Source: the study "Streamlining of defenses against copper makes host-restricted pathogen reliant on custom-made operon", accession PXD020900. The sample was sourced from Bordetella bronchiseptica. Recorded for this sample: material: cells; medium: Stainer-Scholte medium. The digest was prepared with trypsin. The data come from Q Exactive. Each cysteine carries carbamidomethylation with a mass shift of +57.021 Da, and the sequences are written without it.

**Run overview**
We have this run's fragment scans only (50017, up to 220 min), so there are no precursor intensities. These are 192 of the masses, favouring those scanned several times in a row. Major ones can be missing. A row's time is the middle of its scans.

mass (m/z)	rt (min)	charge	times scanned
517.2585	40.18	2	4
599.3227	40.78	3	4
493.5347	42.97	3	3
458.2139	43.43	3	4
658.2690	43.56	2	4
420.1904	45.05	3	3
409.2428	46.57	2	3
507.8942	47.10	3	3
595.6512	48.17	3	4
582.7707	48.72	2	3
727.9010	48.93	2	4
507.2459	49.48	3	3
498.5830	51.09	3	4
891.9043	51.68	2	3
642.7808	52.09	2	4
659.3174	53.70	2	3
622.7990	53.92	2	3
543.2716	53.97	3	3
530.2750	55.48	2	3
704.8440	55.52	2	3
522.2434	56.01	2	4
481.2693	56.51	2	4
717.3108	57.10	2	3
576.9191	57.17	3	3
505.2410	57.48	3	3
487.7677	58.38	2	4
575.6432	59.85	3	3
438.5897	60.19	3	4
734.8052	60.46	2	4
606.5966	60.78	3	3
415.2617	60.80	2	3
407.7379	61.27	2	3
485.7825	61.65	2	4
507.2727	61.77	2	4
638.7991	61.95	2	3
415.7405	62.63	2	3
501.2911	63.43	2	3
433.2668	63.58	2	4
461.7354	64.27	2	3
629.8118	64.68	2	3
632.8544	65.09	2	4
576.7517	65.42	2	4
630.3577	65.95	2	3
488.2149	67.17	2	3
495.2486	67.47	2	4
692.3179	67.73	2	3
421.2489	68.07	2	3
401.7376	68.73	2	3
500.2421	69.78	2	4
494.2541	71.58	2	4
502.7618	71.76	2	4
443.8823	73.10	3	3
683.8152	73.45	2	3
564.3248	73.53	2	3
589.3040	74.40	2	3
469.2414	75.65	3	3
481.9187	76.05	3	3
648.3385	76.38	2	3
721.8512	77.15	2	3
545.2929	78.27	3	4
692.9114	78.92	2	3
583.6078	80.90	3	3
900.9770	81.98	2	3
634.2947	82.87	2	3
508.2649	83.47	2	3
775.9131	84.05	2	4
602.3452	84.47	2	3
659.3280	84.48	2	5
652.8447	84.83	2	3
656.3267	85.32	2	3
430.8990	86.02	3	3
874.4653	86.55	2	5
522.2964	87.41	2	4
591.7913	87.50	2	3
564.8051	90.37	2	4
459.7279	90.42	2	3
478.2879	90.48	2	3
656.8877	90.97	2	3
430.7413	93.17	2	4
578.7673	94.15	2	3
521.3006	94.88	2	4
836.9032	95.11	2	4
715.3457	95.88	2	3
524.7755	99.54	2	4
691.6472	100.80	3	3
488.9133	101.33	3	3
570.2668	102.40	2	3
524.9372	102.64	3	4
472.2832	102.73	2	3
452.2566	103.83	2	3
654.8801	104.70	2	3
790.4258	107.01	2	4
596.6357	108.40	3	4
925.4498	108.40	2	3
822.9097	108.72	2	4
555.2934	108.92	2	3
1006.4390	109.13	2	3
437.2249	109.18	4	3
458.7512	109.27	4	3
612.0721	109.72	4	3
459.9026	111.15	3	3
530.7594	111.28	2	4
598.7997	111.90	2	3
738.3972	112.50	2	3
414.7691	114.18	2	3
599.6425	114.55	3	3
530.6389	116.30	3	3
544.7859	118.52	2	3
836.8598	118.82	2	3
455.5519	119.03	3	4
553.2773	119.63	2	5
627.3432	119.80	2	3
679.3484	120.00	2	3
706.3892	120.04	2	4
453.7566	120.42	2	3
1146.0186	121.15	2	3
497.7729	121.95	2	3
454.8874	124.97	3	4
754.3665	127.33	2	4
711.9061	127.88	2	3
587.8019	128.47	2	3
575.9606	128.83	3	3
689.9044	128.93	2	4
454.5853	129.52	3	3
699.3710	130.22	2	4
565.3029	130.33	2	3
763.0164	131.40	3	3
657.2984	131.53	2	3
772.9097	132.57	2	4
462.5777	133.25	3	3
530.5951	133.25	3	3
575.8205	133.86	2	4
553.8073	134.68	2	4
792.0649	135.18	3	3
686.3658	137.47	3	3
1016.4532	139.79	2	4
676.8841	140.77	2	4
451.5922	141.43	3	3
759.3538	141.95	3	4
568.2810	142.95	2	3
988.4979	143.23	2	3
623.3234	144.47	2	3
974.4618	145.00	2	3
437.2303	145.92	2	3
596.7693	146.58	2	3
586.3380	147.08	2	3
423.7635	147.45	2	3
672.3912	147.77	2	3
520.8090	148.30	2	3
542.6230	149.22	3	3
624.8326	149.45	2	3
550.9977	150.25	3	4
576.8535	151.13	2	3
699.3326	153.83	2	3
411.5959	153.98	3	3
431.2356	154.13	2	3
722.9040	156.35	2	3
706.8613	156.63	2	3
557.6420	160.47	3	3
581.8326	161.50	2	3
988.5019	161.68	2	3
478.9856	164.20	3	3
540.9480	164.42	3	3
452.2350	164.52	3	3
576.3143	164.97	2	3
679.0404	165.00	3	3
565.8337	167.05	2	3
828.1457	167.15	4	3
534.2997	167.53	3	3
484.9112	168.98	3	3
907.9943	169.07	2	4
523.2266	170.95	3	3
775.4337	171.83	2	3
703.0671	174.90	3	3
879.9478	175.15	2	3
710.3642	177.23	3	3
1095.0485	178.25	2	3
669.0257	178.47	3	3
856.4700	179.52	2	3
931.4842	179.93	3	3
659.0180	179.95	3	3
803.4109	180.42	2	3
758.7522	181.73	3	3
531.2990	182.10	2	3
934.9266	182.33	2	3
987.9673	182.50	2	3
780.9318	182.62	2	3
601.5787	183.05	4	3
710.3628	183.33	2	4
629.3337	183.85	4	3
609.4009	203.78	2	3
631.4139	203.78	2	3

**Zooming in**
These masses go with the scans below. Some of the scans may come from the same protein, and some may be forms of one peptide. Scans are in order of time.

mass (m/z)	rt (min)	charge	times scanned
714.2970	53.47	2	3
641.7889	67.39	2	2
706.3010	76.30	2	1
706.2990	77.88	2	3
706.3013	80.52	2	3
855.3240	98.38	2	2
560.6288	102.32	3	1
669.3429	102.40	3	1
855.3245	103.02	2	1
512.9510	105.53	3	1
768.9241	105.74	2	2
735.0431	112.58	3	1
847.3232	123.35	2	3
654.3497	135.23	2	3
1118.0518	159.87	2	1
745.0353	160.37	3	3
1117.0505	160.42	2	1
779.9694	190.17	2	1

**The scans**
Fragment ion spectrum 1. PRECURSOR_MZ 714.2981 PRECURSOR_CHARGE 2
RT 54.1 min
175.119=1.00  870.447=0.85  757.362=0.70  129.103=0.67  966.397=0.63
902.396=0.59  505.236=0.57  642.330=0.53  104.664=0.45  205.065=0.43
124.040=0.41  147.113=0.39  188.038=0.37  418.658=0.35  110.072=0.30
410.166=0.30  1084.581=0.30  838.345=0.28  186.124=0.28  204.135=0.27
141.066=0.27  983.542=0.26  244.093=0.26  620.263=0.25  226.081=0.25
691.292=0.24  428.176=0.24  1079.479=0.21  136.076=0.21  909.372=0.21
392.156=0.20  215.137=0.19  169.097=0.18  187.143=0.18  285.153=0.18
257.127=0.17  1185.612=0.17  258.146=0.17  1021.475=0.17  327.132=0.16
Peak annotations: [(175.12, "y1+"), (505.24, "y5+"), (620.26, "y6+"), (691.29, "y7+"), (838.35, "y8+"), (909.37, "y9+"), (966.40, "y10+"), (1079.48, "y11+"), (205.07, "b2+"), (902.40, "y10-CH4SO+"), (141.07, "b2-CH4SO+"), (244.09, "int(ADG)"), (258.15, "int(GSL)")]
Interpretation: GM[+15.9949]GSLGAM[+15.9949]ADGSADR
Confidence in the match: high
Could also be: nothing close
From: Inosine-5'-monophosphate dehydrogenase (guaB, A0ABR4REA7)

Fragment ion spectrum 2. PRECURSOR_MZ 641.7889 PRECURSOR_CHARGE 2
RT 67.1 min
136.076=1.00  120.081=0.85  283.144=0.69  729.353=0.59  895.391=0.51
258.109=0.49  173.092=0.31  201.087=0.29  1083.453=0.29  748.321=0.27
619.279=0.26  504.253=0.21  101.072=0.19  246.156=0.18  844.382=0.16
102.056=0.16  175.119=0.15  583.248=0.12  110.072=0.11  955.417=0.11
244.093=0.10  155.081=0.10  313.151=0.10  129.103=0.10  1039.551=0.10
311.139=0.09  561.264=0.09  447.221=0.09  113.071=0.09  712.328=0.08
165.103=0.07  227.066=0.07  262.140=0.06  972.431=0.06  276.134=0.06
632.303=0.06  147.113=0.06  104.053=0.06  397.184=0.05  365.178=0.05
Peak annotations: [(147.11, "y1+"), (262.14, "y2+"), (447.22, "y4+"), (561.26, "y5+"), (632.30, "y6+"), (729.35, "y7+"), (365.18, "y7++"), (844.38, "y8+"), (972.43, "y9+"), (311.14, "b2+"), (129.10, "y1-H2O+"), (712.33, "y7-NH3+"), (955.42, "y9-NH3+"), (283.14, "a2+"), (244.09, "int(QD)"), (276.13, "int(FQ)"), (397.18, "int(PANN)"), (583.25, "int(PANNAD)"), (101.07, "immonium Q"), (120.08, "immonium F"), (136.08, "immonium Y")]
Interpretation: YFQDPANNADK
Confidence in the match: high
Could also be: nothing close
From: Inosine-5'-monophosphate dehydrogenase (guaB, A0ABR4REA7)
Looks chimeric with: AEGMFEDNNTR/2 at m/z 642.27, with y1+ 175.12, b2+ 201.09, b3+ 258.11, y4+ 504.25, y5+ 619.28, y6+ 748.32, y7+ 895.39, y9+ 1083.45

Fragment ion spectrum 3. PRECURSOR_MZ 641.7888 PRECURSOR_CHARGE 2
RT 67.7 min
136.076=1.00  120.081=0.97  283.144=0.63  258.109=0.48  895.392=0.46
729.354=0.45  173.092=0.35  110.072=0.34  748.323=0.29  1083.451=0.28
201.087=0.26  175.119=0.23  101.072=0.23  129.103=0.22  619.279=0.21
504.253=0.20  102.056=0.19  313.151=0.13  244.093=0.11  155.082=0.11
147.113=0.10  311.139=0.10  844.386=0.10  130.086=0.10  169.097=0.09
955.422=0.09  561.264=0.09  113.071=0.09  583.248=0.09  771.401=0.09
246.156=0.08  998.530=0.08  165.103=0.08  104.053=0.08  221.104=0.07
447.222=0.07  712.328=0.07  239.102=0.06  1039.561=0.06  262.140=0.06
Same precursor as scan 2. Shared peaks include scan 2's b2+, y1+, y2+, y4+, y5+, y7+ and y8+.
Peak annotations: [(147.11, "y1+"), (262.14, "y2+"), (447.22, "y4+"), (561.26, "y5+"), (729.35, "y7+"), (844.39, "y8+"), (311.14, "b2+"), (129.10, "y1-H2O+"), (130.09, "y1-NH3+"), (712.33, "y7-NH3+"), (955.42, "y9-NH3+"), (283.14, "a2+"), (169.10, "int(PA)"), (244.09, "int(QD)"), (583.25, "int(PANNAD)"), (101.07, "immonium Q"), (120.08, "immonium F"), (136.08, "immonium Y")]
Interpretation: YFQDPANNADK
Confidence in the match: high
Could also be: nothing close
From: Inosine-5'-monophosphate dehydrogenase (guaB, A0ABR4REA7)
Looks chimeric with: AEGMFEDNNTR/2 at m/z 642.27, with y1+ 175.12, b2+ 201.09, b3+ 258.11, y4+ 504.25, y5+ 619.28, y6+ 748.32, y7+ 895.39, y9+ 1083.45

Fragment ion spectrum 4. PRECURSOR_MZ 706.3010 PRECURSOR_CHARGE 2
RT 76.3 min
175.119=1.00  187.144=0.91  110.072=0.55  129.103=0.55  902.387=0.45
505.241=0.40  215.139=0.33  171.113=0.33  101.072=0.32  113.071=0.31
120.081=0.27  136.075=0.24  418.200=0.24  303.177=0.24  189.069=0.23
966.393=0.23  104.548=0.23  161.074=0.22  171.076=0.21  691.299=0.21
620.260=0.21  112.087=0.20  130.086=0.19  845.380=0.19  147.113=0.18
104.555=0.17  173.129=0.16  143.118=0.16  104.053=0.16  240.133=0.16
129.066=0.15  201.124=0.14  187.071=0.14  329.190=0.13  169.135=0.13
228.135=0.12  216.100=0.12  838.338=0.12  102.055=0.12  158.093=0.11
Against scan 1, the neutral mass is about 15.99 Da lighter. Recurring here: that scan's y1+, y5+, y6+, y7+, y8+ and y10+. Moved by the same mass: that scan's b2+ to 189.07.
Peak annotations: [(175.12, "y1+"), (505.24, "y5+"), (620.26, "y6+"), (691.30, "y7+"), (838.34, "y8+"), (966.39, "y10+"), (189.07, "b2+"), (158.09, "y1-NH3+"), (845.38, "y9-CH4SO+"), (161.07, "a2+"), (216.10, "int(GSA)"), (104.05, "immonium M"), (112.09, "immonium R-NH3")]
Interpretation: GMGSLGAM[+15.9949]ADGSADR
Confidence in the match: high
Could also be: nothing close
From: Inosine-5'-monophosphate dehydrogenase (guaB, A0ABR4REA7)

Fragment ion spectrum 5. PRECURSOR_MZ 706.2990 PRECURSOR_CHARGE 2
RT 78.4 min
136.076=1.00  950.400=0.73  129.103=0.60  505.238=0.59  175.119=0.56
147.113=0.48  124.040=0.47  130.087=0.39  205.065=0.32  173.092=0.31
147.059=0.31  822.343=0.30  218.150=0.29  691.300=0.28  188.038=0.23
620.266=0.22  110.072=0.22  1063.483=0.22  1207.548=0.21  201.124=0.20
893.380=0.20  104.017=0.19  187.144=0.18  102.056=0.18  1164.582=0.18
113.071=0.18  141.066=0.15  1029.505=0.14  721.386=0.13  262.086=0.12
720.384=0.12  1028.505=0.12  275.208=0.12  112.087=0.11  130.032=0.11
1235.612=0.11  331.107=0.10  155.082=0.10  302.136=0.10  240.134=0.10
The same precursor as scan 4, but 2 min later. A modification may sit on another residue here, which would move the fragments between the two sites. Recurring here: that scan's y1+, y5+, y6+ and y7+.
Peak annotations: [(175.12, "y1+"), (505.24, "y5+"), (620.27, "y6+"), (691.30, "y7+"), (822.34, "y8+"), (893.38, "y9+"), (950.40, "y10+"), (1063.48, "y11+"), (1207.55, "y13+"), (205.07, "b2+"), (262.09, "b3+"), (141.07, "b2-CH4SO+"), (331.11, "b4-H2O+"), (112.09, "immonium R-NH3")]
Interpretation: GM[+15.9949]GSLGAMADGSADR
Confidence in the match: high
Could also be: nothing close
From: Inosine-5'-monophosphate dehydrogenase (guaB, A0ABR4REA7)

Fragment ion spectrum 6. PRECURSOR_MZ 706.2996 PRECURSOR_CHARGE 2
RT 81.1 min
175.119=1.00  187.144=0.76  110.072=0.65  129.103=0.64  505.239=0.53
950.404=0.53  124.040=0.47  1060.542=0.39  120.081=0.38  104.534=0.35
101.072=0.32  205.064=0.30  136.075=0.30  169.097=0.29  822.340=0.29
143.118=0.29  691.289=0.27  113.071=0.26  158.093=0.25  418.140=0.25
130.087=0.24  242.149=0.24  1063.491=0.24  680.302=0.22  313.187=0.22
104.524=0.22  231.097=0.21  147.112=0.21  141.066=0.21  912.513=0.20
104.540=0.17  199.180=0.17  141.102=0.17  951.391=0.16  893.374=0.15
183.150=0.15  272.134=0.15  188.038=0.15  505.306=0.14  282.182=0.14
Same precursor as scan 5, but 3 min later. The peaks in common include that scan's b2+, y1+, y5+, y7+, y8+, y9+, y10+ and y11+.
Peak annotations: [(175.12, "y1+"), (505.24, "y5+"), (691.29, "y7+"), (822.34, "y8+"), (893.37, "y9+"), (950.40, "y10+"), (1063.49, "y11+"), (205.06, "b2+"), (158.09, "y1-NH3+"), (272.13, "y2-H2O+"), (141.07, "b2-CH4SO+"), (242.15, "int(LGA)")]
Interpretation: GM[+15.9949]GSLGAMADGSADR
Confidence in the match: high
Could also be: nothing close
From: Inosine-5'-monophosphate dehydrogenase (guaB, A0ABR4REA7)

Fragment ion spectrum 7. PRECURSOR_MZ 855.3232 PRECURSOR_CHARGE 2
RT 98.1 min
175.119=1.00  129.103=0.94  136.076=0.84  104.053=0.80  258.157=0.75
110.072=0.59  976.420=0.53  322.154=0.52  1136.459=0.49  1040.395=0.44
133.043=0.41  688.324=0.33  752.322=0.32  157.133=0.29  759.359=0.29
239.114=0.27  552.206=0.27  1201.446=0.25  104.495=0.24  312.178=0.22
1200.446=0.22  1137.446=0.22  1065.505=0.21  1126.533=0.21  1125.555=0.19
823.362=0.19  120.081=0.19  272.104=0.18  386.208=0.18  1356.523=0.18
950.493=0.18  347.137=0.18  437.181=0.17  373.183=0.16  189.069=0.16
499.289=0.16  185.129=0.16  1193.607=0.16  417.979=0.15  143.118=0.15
Peak annotations: [(175.12, "y1+"), (322.15, "y2+"), (437.18, "y3+"), (552.21, "y4+"), (752.32, "y6+"), (823.36, "y7+"), (1200.45, "y10+"), (347.14, "b4+"), (258.16, "y2-CH4SO+"), (373.18, "y3-CH4SO+"), (688.32, "y6-CH4SO+"), (759.36, "y7-CH4SO+"), (976.42, "y9-CH4SO+"), (1356.52, "y12-CH4SO+"), (272.10, "b3-H2O+"), (104.05, "immonium M"), (133.04, "immonium C(cam)"), (136.08, "immonium Y"), (1201.45, "y10+ isotope")]
Interpretation: ASMGYCGCASIDDM[+15.9949]R
Confidence in the match: high
Could also be: nothing close
From: Inosine-5'-monophosphate dehydrogenase (guaB, A0ABR4REA7)

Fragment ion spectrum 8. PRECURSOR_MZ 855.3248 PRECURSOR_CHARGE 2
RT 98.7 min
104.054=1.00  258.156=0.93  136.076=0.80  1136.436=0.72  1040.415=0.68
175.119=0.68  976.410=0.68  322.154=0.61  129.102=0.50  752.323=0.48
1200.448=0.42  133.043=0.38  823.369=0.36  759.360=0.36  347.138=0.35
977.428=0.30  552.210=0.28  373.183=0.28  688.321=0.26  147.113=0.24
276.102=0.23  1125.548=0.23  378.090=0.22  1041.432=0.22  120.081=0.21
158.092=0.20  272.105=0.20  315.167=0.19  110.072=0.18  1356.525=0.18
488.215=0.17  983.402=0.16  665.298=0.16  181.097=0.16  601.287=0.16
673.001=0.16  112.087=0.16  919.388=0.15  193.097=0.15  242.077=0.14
Same precursor as scan 7. Shared peaks include scan 7's b4+, y1+, y2+, y4+, y6+, y7+ and y10+.
Peak annotations: [(175.12, "y1+"), (322.15, "y2+"), (552.21, "y4+"), (665.30, "y5+"), (752.32, "y6+"), (823.37, "y7+"), (983.40, "y8+"), (1040.42, "y9+"), (1200.45, "y10+"), (347.14, "b4+"), (158.09, "y1-NH3+"), (258.16, "y2-CH4SO+"), (373.18, "y3-CH4SO+"), (759.36, "y7-CH4SO+"), (1356.53, "y12-CH4SO+"), (272.11, "b3-H2O+"), (276.10, "int(SMG)"), (378.09, "int(CGC)"), (104.05, "immonium M"), (112.09, "immonium R-NH3"), (133.04, "immonium C(cam)"), (136.08, "immonium Y")]
Interpretation: ASMGYCGCASIDDM[+15.9949]R
Confidence in the match: high
Could also be: nothing close
From: Inosine-5'-monophosphate dehydrogenase (guaB, A0ABR4REA7)

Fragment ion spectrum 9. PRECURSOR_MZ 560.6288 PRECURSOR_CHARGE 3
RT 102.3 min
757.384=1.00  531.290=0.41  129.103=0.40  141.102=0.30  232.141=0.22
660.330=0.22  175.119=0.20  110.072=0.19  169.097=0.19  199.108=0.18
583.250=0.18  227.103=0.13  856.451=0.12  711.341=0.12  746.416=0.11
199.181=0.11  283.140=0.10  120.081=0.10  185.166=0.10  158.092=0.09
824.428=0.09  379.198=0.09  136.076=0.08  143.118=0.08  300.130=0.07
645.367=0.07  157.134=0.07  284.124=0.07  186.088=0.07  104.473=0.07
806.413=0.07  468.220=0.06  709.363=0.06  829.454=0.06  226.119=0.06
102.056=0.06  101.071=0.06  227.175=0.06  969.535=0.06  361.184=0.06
Peak annotations: [(175.12, "y1+"), (232.14, "y2+"), (361.18, "y3+"), (531.29, "y5+"), (660.33, "y6+"), (757.38, "y7+"), (379.20, "y7++"), (856.45, "y8+"), (969.54, "y9+"), (169.10, "b2+"), (283.14, "b3+"), (468.22, "b5+"), (583.25, "b6+"), (711.34, "b7+"), (824.43, "b8+"), (158.09, "y1-NH3+"), (806.41, "b8-H2O+"), (141.10, "a2+"), (186.09, "int(AN)"), (199.11, "int(PE-CO)"), (227.10, "int(PE)"), (284.12, "int(PEG)"), (300.13, "int(ANN)"), (102.06, "immonium E")]
Interpretation: PANNADKLVPEGIEGR
Confidence in the match: high
Could also be: nothing close
From: Inosine-5'-monophosphate dehydrogenase (guaB, A0ABR4REA7)

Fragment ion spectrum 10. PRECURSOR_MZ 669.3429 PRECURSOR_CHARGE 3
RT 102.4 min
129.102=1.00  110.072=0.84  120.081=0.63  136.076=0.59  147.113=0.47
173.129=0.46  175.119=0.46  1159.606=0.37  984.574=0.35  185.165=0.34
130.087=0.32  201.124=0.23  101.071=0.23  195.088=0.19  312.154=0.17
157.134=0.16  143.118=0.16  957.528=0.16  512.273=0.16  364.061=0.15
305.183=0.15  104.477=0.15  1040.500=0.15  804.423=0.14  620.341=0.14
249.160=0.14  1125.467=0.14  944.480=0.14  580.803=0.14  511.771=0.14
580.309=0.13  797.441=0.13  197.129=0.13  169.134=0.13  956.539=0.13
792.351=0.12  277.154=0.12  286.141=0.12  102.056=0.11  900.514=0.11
Peak annotations: no assignments
Interpretation: no confident match

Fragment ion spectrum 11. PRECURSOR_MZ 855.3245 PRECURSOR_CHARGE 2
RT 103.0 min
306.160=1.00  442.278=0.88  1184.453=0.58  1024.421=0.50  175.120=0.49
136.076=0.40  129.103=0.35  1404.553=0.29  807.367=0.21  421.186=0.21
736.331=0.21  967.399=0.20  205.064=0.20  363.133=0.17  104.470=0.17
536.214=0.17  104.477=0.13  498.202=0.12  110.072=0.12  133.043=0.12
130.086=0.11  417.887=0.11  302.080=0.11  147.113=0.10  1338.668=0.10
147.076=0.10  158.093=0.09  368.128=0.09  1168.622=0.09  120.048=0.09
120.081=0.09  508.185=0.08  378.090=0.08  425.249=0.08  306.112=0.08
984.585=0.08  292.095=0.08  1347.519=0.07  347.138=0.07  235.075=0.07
Peak annotations: [(175.12, "y1+"), (306.16, "y2+"), (421.19, "y3+"), (536.21, "y4+"), (736.33, "y6+"), (807.37, "y7+"), (967.40, "y8+"), (1024.42, "y9+"), (1184.45, "y10+"), (1347.52, "y11+"), (306.11, "b3+"), (363.13, "b4+"), (158.09, "y1-NH3+"), (508.19, "b5-H2O+"), (205.06, "int(M[+15.9949]G)"), (235.08, "int(SM[+15.9949])"), (292.10, "int(SM[+15.9949]G)"), (368.13, "int(M[+15.9949]GY)"), (378.09, "int(CGC)"), (133.04, "immonium C(cam)"), (136.08, "immonium Y")]
Interpretation: ASM[+15.9949]GYCGCASIDDMR
Confidence in the match: high
Could also be: nothing close
From: Inosine-5'-monophosphate dehydrogenase (guaB, A0ABR4REA7)

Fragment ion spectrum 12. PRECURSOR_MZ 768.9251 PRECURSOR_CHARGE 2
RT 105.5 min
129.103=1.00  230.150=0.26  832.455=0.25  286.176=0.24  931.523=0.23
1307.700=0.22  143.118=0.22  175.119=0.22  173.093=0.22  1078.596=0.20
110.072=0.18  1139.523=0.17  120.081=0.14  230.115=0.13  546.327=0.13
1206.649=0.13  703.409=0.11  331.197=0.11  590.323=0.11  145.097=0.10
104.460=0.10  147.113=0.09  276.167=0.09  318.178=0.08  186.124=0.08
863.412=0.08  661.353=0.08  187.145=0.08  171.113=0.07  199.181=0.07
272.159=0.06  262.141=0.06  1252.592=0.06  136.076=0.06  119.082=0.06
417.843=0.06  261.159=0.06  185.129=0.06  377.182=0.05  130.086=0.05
Peak annotations: [(175.12, "y1+"), (590.32, "y6+"), (703.41, "y7+"), (832.46, "y8+"), (931.52, "y9+"), (1078.60, "y10+"), (1307.70, "y12+"), (230.15, "b2+"), (331.20, "b3+"), (1206.65, "b11+"), (377.18, "int(TQF)"), (120.08, "immonium F")]
Interpretation: TKTQFVEITSAGVR
Confidence in the match: high
Could also be: nothing close
From: Inosine-5'-monophosphate dehydrogenase (guaB, A0ABR4REA7)

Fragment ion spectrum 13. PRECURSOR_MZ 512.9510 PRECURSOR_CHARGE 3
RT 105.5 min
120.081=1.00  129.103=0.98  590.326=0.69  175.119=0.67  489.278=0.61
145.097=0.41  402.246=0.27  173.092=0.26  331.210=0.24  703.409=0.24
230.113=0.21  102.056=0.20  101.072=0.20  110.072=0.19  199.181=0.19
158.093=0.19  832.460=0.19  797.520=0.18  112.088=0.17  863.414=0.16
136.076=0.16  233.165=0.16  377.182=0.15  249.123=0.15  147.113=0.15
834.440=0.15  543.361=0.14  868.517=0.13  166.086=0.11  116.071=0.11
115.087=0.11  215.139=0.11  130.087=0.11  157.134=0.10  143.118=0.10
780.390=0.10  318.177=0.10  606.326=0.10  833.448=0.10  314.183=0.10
The same neutral mass as scan 12, at another charge and at about the same time. Shared peaks include that scan's y1+, y6+, y7+ and y8+.
Peak annotations: [(175.12, "y1+"), (331.21, "y3+"), (402.25, "y4+"), (489.28, "y5+"), (590.33, "y6+"), (703.41, "y7+"), (832.46, "y8+"), (606.33, "b5+"), (834.44, "b7+"), (158.09, "y1-NH3+"), (314.18, "y3-NH3+"), (215.14, "int(IT)"), (230.11, "int(TQ)"), (377.18, "int(TQF)"), (101.07, "immonium Q"), (102.06, "immonium E"), (112.09, "immonium R-NH3"), (120.08, "immonium F")]
Interpretation: TKTQFVEITSAGVR
Confidence in the match: high
Could also be: nothing close
From: Inosine-5'-monophosphate dehydrogenase (guaB, A0ABR4REA7)

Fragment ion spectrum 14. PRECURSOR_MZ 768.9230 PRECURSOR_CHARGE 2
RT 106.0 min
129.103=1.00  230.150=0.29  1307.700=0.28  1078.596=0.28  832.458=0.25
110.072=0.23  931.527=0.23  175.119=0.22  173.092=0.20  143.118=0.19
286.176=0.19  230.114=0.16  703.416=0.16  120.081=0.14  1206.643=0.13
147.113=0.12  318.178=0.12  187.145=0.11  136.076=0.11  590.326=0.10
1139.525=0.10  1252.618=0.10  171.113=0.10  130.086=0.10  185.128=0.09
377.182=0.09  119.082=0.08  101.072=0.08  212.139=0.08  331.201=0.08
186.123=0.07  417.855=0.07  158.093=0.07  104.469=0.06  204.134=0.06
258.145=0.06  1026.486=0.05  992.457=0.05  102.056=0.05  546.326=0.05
Same neutral mass as scan 13, in a different charge state and at about the same time. The peaks in common include that scan's y1+, y6+, y7+ and y8+.
Peak annotations: [(175.12, "y1+"), (590.33, "y6+"), (703.42, "y7+"), (832.46, "y8+"), (931.53, "y9+"), (1078.60, "y10+"), (1307.70, "y12+"), (230.15, "b2+"), (331.20, "b3+"), (1206.64, "b11+"), (158.09, "y1-NH3+"), (212.14, "b2-H2O+"), (377.18, "int(TQF)"), (101.07, "immonium Q"), (102.06, "immonium E"), (120.08, "immonium F")]
Interpretation: TKTQFVEITSAGVR
Confidence in the match: high
Could also be: nothing close
From: Inosine-5'-monophosphate dehydrogenase (guaB, A0ABR4REA7)

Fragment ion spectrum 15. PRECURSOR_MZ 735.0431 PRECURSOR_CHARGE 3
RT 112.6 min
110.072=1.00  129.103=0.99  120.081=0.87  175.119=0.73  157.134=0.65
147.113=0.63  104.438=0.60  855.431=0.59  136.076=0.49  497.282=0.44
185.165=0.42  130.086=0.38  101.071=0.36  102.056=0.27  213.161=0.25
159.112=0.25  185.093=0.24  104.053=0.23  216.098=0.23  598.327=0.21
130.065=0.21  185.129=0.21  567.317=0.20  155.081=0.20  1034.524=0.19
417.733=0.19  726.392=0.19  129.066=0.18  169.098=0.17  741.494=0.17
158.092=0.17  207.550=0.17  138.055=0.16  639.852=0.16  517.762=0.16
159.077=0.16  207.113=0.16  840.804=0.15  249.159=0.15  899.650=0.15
Peak annotations: [(175.12, "y1+"), (497.28, "y5+"), (598.33, "y6+"), (726.39, "y7+"), (855.43, "y8+"), (1034.52, "b11+"), (517.76, "b11++"), (158.09, "y1-NH3+"), (216.10, "int(SGA)"), (101.07, "immonium Q"), (102.06, "immonium E"), (110.07, "immonium H")]
Interpretation: LGHPSGALSVDSQVEQTPAGPR
Confidence in the match: fairly high
Could also be: nothing close
From: Methylitaconate delta2-delta3-isomerase (BB3558, A0A0H3LY58)

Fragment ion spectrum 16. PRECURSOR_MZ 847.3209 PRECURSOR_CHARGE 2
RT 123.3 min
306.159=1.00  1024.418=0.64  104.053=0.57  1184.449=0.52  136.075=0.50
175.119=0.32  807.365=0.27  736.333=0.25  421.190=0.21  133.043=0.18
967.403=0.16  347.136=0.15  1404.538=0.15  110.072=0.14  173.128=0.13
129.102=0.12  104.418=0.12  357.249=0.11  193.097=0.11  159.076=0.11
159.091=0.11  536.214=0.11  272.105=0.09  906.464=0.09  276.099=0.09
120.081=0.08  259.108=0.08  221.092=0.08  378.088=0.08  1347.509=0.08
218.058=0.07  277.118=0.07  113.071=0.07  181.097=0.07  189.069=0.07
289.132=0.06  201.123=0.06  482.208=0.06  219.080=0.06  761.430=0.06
Relative to scan 7, this peptide measures about 16.00 Da lighter. Recurring here: that scan's b4+ and y1+. Shifted by that mass: scan 7's y4+ to 536.21, y6+ to 736.33, y7+ to 807.37, y10+ to 1184.45.
Peak annotations: [(175.12, "y1+"), (306.16, "y2+"), (421.19, "y3+"), (536.21, "y4+"), (736.33, "y6+"), (807.37, "y7+"), (967.40, "y8+"), (1024.42, "y9+"), (1184.45, "y10+"), (1347.51, "y11+"), (1404.54, "y12+"), (159.08, "b2+"), (347.14, "b4+"), (289.13, "y2-NH3+"), (272.11, "b3-H2O+"), (173.13, "int(SI-CO)"), (189.07, "int(MG)"), (193.10, "int(GY-CO)"), (201.12, "int(SI)"), (218.06, "int(CG)"), (219.08, "int(SM)"), (221.09, "int(GY)"), (276.10, "int(SMG)"), (378.09, "int(CGC)"), (104.05, "immonium M"), (133.04, "immonium C(cam)"), (136.08, "immonium Y")]
Interpretation: ASMGYCGCASIDDMR
Confidence in the match: fairly high
Could also be: nothing close
From: Inosine-5'-monophosphate dehydrogenase (guaB, A0ABR4REA7)

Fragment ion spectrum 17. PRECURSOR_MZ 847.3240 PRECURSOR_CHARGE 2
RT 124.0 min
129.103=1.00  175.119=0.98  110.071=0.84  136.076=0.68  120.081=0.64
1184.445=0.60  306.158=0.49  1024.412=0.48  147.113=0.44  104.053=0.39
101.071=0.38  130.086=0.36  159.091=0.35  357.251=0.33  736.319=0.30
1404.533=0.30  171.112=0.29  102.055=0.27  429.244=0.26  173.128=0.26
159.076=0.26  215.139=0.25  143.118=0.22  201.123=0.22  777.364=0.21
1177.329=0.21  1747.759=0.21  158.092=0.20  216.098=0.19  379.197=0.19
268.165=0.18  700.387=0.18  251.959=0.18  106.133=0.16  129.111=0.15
The same precursor as scan 16. Recurring here: that scan's b2+, y1+, y2+, y6+, y9+, y10+ and y12+.
Peak annotations: [(175.12, "y1+"), (306.16, "y2+"), (736.32, "y6+"), (1024.41, "y9+"), (1184.45, "y10+"), (1404.53, "y12+"), (159.08, "b2+"), (158.09, "y1-NH3+"), (104.05, "immonium M"), (136.08, "immonium Y")]
Interpretation: ASMGYCGCASIDDMR
Confidence in the match: high
Could also be: nothing close
From: Inosine-5'-monophosphate dehydrogenase (guaB, A0ABR4REA7)

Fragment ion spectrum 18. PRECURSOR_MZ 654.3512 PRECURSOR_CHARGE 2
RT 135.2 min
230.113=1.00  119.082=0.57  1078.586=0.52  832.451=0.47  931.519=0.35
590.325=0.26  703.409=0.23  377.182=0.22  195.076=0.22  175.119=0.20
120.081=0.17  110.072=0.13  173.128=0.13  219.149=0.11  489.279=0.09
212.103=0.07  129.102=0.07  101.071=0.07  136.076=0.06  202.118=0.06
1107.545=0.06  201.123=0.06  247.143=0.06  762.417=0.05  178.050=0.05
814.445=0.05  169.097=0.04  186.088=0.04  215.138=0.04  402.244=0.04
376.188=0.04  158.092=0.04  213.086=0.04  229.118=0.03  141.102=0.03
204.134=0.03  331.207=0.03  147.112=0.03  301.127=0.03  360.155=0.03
Against scan 13, the neutral mass is about 229.14 Da lighter. The peaks in common include that scan's y1+, y3+, y4+, y5+, y6+, y7+ and y8+. Shifted by that mass: scan 13's b5+ to 377.18 (b3+ here).
Peak annotations: [(175.12, "y1+"), (331.21, "y3+"), (402.24, "y4+"), (489.28, "y5+"), (590.33, "y6+"), (703.41, "y7+"), (832.45, "y8+"), (931.52, "y9+"), (1078.59, "y10+"), (230.11, "b2+"), (377.18, "b3+"), (158.09, "y1-NH3+"), (814.45, "y8-H2O+"), (212.10, "b2-H2O+"), (213.09, "b2-NH3+"), (360.16, "b3-NH3+"), (202.12, "a2+"), (201.12, "int(VE-CO)"), (215.14, "int(IT)"), (219.15, "int(FV-CO)"), (229.12, "int(VE)"), (247.14, "int(FV)"), (376.19, "int(FVE)"), (101.07, "immonium Q"), (120.08, "immonium F")]
Interpretation: TQFVEITSAGVR
Confidence in the match: high
Could also be: nothing close
From: Inosine-5'-monophosphate dehydrogenase (guaB, A0ABR4REA7)

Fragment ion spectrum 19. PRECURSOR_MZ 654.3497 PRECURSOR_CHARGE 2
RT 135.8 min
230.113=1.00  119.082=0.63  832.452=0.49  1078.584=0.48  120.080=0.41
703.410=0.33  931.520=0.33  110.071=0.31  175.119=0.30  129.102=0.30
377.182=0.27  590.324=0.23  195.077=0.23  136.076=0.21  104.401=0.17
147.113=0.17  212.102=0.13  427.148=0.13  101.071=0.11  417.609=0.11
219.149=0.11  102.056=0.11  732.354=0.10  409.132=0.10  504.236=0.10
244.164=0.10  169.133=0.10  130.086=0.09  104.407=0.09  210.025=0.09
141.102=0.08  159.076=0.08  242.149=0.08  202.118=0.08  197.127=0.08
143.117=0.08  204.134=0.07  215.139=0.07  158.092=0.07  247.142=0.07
The same precursor as scan 18. Shared peaks include scan 18's b2+, b3+, y1+, y6+, y7+, y8+, y9+ and y10+.
Peak annotations: [(175.12, "y1+"), (590.32, "y6+"), (703.41, "y7+"), (832.45, "y8+"), (931.52, "y9+"), (1078.58, "y10+"), (230.11, "b2+"), (377.18, "b3+"), (158.09, "y1-NH3+"), (212.10, "b2-H2O+"), (202.12, "a2+"), (159.08, "int(SA)"), (197.13, "int(IT-H2O)"), (215.14, "int(IT)"), (219.15, "int(FV-CO)"), (247.14, "int(FV)"), (101.07, "immonium Q"), (102.06, "immonium E"), (120.08, "immonium F")]
Interpretation: TQFVEITSAGVR
Confidence in the match: high
Could also be: nothing close
From: Inosine-5'-monophosphate dehydrogenase (guaB, A0ABR4REA7)

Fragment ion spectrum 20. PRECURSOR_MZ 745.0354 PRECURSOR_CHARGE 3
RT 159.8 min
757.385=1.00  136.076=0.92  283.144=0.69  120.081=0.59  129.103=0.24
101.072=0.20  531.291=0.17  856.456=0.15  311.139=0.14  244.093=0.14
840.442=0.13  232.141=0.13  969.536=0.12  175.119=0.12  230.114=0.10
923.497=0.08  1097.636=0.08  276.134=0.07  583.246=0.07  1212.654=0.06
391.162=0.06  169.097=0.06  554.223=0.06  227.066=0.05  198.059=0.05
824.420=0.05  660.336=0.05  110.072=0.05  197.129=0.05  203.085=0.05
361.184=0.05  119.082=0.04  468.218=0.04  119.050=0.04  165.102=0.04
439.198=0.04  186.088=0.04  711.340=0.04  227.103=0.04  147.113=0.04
Against scan 9, this peptide measures about 553.22 Da heavier. The peaks in common include that scan's y1+, y2+, y3+, y5+, y6+, y7+, y8+ and y9+.
Peak annotations: [(175.12, "y1+"), (232.14, "y2+"), (361.18, "y3+"), (531.29, "y5+"), (660.34, "y6+"), (757.39, "y7+"), (856.46, "y8+"), (969.54, "y9+"), (1097.64, "y10+"), (1212.65, "y11+"), (840.44, "y16++"), (311.14, "b2+"), (439.20, "b3+"), (554.22, "b4+"), (283.14, "a2+"), (169.10, "int(PA)"), (186.09, "int(AN)"), (197.13, "int(VP)"), (227.10, "int(PE)"), (244.09, "int(QD)"), (276.13, "int(FQ)"), (391.16, "int(FQD)"), (468.22, "int(PANNA)"), (583.25, "int(PANNAD)"), (101.07, "immonium Q"), (120.08, "immonium F"), (136.08, "immonium Y")]
Interpretation: YFQDPANNADKLVPEGIEGR
Confidence in the match: high
Could also be: nothing close
From: Inosine-5'-monophosphate dehydrogenase (guaB, A0ABR4REA7)

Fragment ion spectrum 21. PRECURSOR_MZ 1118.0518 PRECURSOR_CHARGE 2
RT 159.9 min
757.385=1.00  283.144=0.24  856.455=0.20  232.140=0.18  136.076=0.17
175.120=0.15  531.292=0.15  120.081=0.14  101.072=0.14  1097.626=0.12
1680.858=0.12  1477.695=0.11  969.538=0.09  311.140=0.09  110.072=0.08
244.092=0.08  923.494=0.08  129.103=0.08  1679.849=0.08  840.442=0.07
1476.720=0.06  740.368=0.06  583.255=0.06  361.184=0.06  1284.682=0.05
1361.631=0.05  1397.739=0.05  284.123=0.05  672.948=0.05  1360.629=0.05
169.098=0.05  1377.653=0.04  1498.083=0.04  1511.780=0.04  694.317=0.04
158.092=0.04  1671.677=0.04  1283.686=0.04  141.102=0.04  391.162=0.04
Peak annotations: [(175.12, "y1+"), (232.14, "y2+"), (361.18, "y3+"), (531.29, "y5+"), (757.39, "y7+"), (856.46, "y8+"), (969.54, "y9+"), (1097.63, "y10+"), (1283.69, "y12+"), (1397.74, "y13+"), (1511.78, "y14+"), (1679.85, "y16+"), (840.44, "y16++"), (311.14, "b2+"), (1377.65, "b12+"), (1476.72, "b13+"), (158.09, "y1-NH3+"), (740.37, "y7-NH3+"), (1360.63, "b12-NH3+"), (283.14, "a2+"), (141.10, "int(PA-CO)"), (169.10, "int(PA)"), (244.09, "int(QD)"), (284.12, "int(DPA)"), (391.16, "int(FQD)"), (101.07, "immonium Q"), (120.08, "immonium F"), (136.08, "immonium Y"), (1284.68, "y12+ isotope"), (1361.63, "b12-NH3+ isotope"), (1680.86, "y16+ isotope")]
Interpretation: YFQDPANNADKLVPEGIEGR isolated at M+2
Confidence in the match: high
Could also be: nothing close
From: Inosine-5'-monophosphate dehydrogenase (guaB, A0ABR4REA7)

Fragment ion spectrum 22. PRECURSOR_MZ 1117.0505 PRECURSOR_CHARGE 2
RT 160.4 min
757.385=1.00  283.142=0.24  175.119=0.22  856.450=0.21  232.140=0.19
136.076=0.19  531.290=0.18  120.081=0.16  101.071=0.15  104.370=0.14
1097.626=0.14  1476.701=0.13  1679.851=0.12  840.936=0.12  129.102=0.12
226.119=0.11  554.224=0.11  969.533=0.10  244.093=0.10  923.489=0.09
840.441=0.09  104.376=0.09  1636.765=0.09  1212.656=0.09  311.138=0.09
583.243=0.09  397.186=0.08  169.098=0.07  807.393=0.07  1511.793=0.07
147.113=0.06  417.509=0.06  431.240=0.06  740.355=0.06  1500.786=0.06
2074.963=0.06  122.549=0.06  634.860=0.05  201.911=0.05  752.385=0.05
Same neutral mass as scan 20, in a different charge state. Shared peaks include scan 20's y2+, y5+, y7+, y8+, y9+, y10+, y11+ and y16++.
Peak annotations: [(175.12, "y1+"), (232.14, "y2+"), (531.29, "y5+"), (757.39, "y7+"), (856.45, "y8+"), (969.53, "y9+"), (1097.63, "y10+"), (1212.66, "y11+"), (1511.79, "y14+"), (1679.85, "y16+"), (840.44, "y16++"), (311.14, "b2+"), (554.22, "b4+"), (1476.70, "b13+"), (740.36, "y7-NH3+"), (283.14, "a2+"), (169.10, "int(PA)"), (244.09, "int(QD)"), (397.19, "int(PANN)"), (583.24, "int(PANNAD)"), (101.07, "immonium Q"), (120.08, "immonium F"), (136.08, "immonium Y"), (840.94, "y16++ isotope")]
Interpretation: YFQDPANNADKLVPEGIEGR
Confidence in the match: high
Could also be: nothing close
From: Inosine-5'-monophosphate dehydrogenase (guaB, A0ABR4REA7)

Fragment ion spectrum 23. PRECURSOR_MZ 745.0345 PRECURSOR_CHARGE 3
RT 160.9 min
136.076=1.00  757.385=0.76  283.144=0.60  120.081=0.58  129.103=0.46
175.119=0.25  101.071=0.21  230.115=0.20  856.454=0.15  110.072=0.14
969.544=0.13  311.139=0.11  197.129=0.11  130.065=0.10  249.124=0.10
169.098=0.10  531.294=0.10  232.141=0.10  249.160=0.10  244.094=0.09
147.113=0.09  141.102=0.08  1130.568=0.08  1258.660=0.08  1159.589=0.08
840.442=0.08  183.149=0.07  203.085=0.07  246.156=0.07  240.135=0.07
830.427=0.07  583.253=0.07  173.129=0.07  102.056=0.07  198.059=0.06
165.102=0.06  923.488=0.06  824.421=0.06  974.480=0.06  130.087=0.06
The same precursor as scan 20. Recurring here: that scan's b2+, y1+, y2+, y5+, y7+, y8+, y9+ and y16++.
Peak annotations: [(175.12, "y1+"), (232.14, "y2+"), (531.29, "y5+"), (757.39, "y7+"), (856.45, "y8+"), (969.54, "y9+"), (840.44, "y16++"), (311.14, "b2+"), (283.14, "a2+"), (141.10, "int(PA-CO)"), (169.10, "int(PA)"), (197.13, "int(VP)"), (244.09, "int(QD)"), (101.07, "immonium Q"), (102.06, "immonium E"), (120.08, "immonium F"), (136.08, "immonium Y")]
Interpretation: YFQDPANNADKLVPEGIEGR
Confidence in the match: fairly high
Could also be: nothing close
From: Inosine-5'-monophosphate dehydrogenase (guaB, A0ABR4REA7)

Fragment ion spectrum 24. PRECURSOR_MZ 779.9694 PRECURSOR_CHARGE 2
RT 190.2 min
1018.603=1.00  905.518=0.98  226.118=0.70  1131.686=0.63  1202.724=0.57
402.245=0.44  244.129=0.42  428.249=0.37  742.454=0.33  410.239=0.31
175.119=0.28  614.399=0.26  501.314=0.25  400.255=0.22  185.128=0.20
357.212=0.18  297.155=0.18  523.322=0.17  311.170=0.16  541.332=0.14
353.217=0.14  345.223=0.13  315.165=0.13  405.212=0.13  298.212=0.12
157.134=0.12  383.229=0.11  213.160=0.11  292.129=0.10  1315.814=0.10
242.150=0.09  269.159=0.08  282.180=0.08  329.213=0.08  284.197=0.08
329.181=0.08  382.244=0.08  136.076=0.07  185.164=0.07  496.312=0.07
Peak annotations: [(175.12, "y1+"), (345.22, "y3+"), (402.25, "y4+"), (501.31, "y5+"), (614.40, "y6+"), (742.45, "y7+"), (905.52, "y8+"), (1018.60, "y9+"), (1131.69, "y10+"), (1202.72, "y11+"), (1315.81, "y12+"), (244.13, "b3+"), (357.21, "b4+"), (428.25, "b5+"), (541.33, "b6+"), (226.12, "b3-H2O+"), (410.24, "b5-H2O+"), (523.32, "b6-H2O+"), (400.26, "a5+"), (157.13, "int(LA-CO)"), (185.13, "int(LA)"), (185.16, "int(VL-CO)"), (213.16, "int(VL)"), (242.15, "int(QL)"), (284.20, "int(VLA)"), (292.13, "int(YQ)"), (298.21, "int(LAI)"), (405.21, "int(IYQ)"), (136.08, "immonium Y")]
Interpretation: GSVLAIIYQLVGGIR
Confidence in the match: high
Could also be: nothing close
From: Inosine-5'-monophosphate dehydrogenase (guaB, A0ABR4REA7)

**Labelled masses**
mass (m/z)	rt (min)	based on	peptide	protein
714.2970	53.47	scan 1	GM[+15.9949]GSLGAM[+15.9949]ADGSADR	guaB
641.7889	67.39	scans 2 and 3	YFQDPANNADK	guaB
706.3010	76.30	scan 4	GMGSLGAM[+15.9949]ADGSADR	guaB
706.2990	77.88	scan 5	GM[+15.9949]GSLGAMADGSADR	guaB
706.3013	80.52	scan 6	GM[+15.9949]GSLGAMADGSADR	guaB
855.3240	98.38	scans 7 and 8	ASMGYCGCASIDDM[+15.9949]R	guaB
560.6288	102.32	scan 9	PANNADKLVPEGIEGR	guaB
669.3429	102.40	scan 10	unassigned	-
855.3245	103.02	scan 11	ASM[+15.9949]GYCGCASIDDMR	guaB
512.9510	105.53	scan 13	TKTQFVEITSAGVR	guaB
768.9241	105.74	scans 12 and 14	TKTQFVEITSAGVR	guaB
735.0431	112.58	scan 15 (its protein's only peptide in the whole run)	LGHPSGALSVDSQVEQTPAGPR	Methylitaconate delta2-delta3-isomerase (A0A0H3LY58) (rests on one peptide)
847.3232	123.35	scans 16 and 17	ASMGYCGCASIDDMR	guaB
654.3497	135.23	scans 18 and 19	TQFVEITSAGVR	guaB
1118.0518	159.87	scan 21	YFQDPANNADKLVPEGIEGR isolated at M+2	guaB
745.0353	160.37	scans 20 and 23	YFQDPANNADKLVPEGIEGR	guaB
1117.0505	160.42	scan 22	YFQDPANNADKLVPEGIEGR	guaB
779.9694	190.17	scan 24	GSVLAIIYQLVGGIR	guaB

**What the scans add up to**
- Scans 1, 2, 3, 4, 5, 6, 7, 8, 9, 11, 12, 13, 14, 16, 17, 18, 19, 20, 21, 22, 23 and 24: 8 peptides of Inosine-5'-monophosphate dehydrogenase (guaB, A0ABR4REA7). These scans cover residues 385-419 and 424-467 of its 486 residues.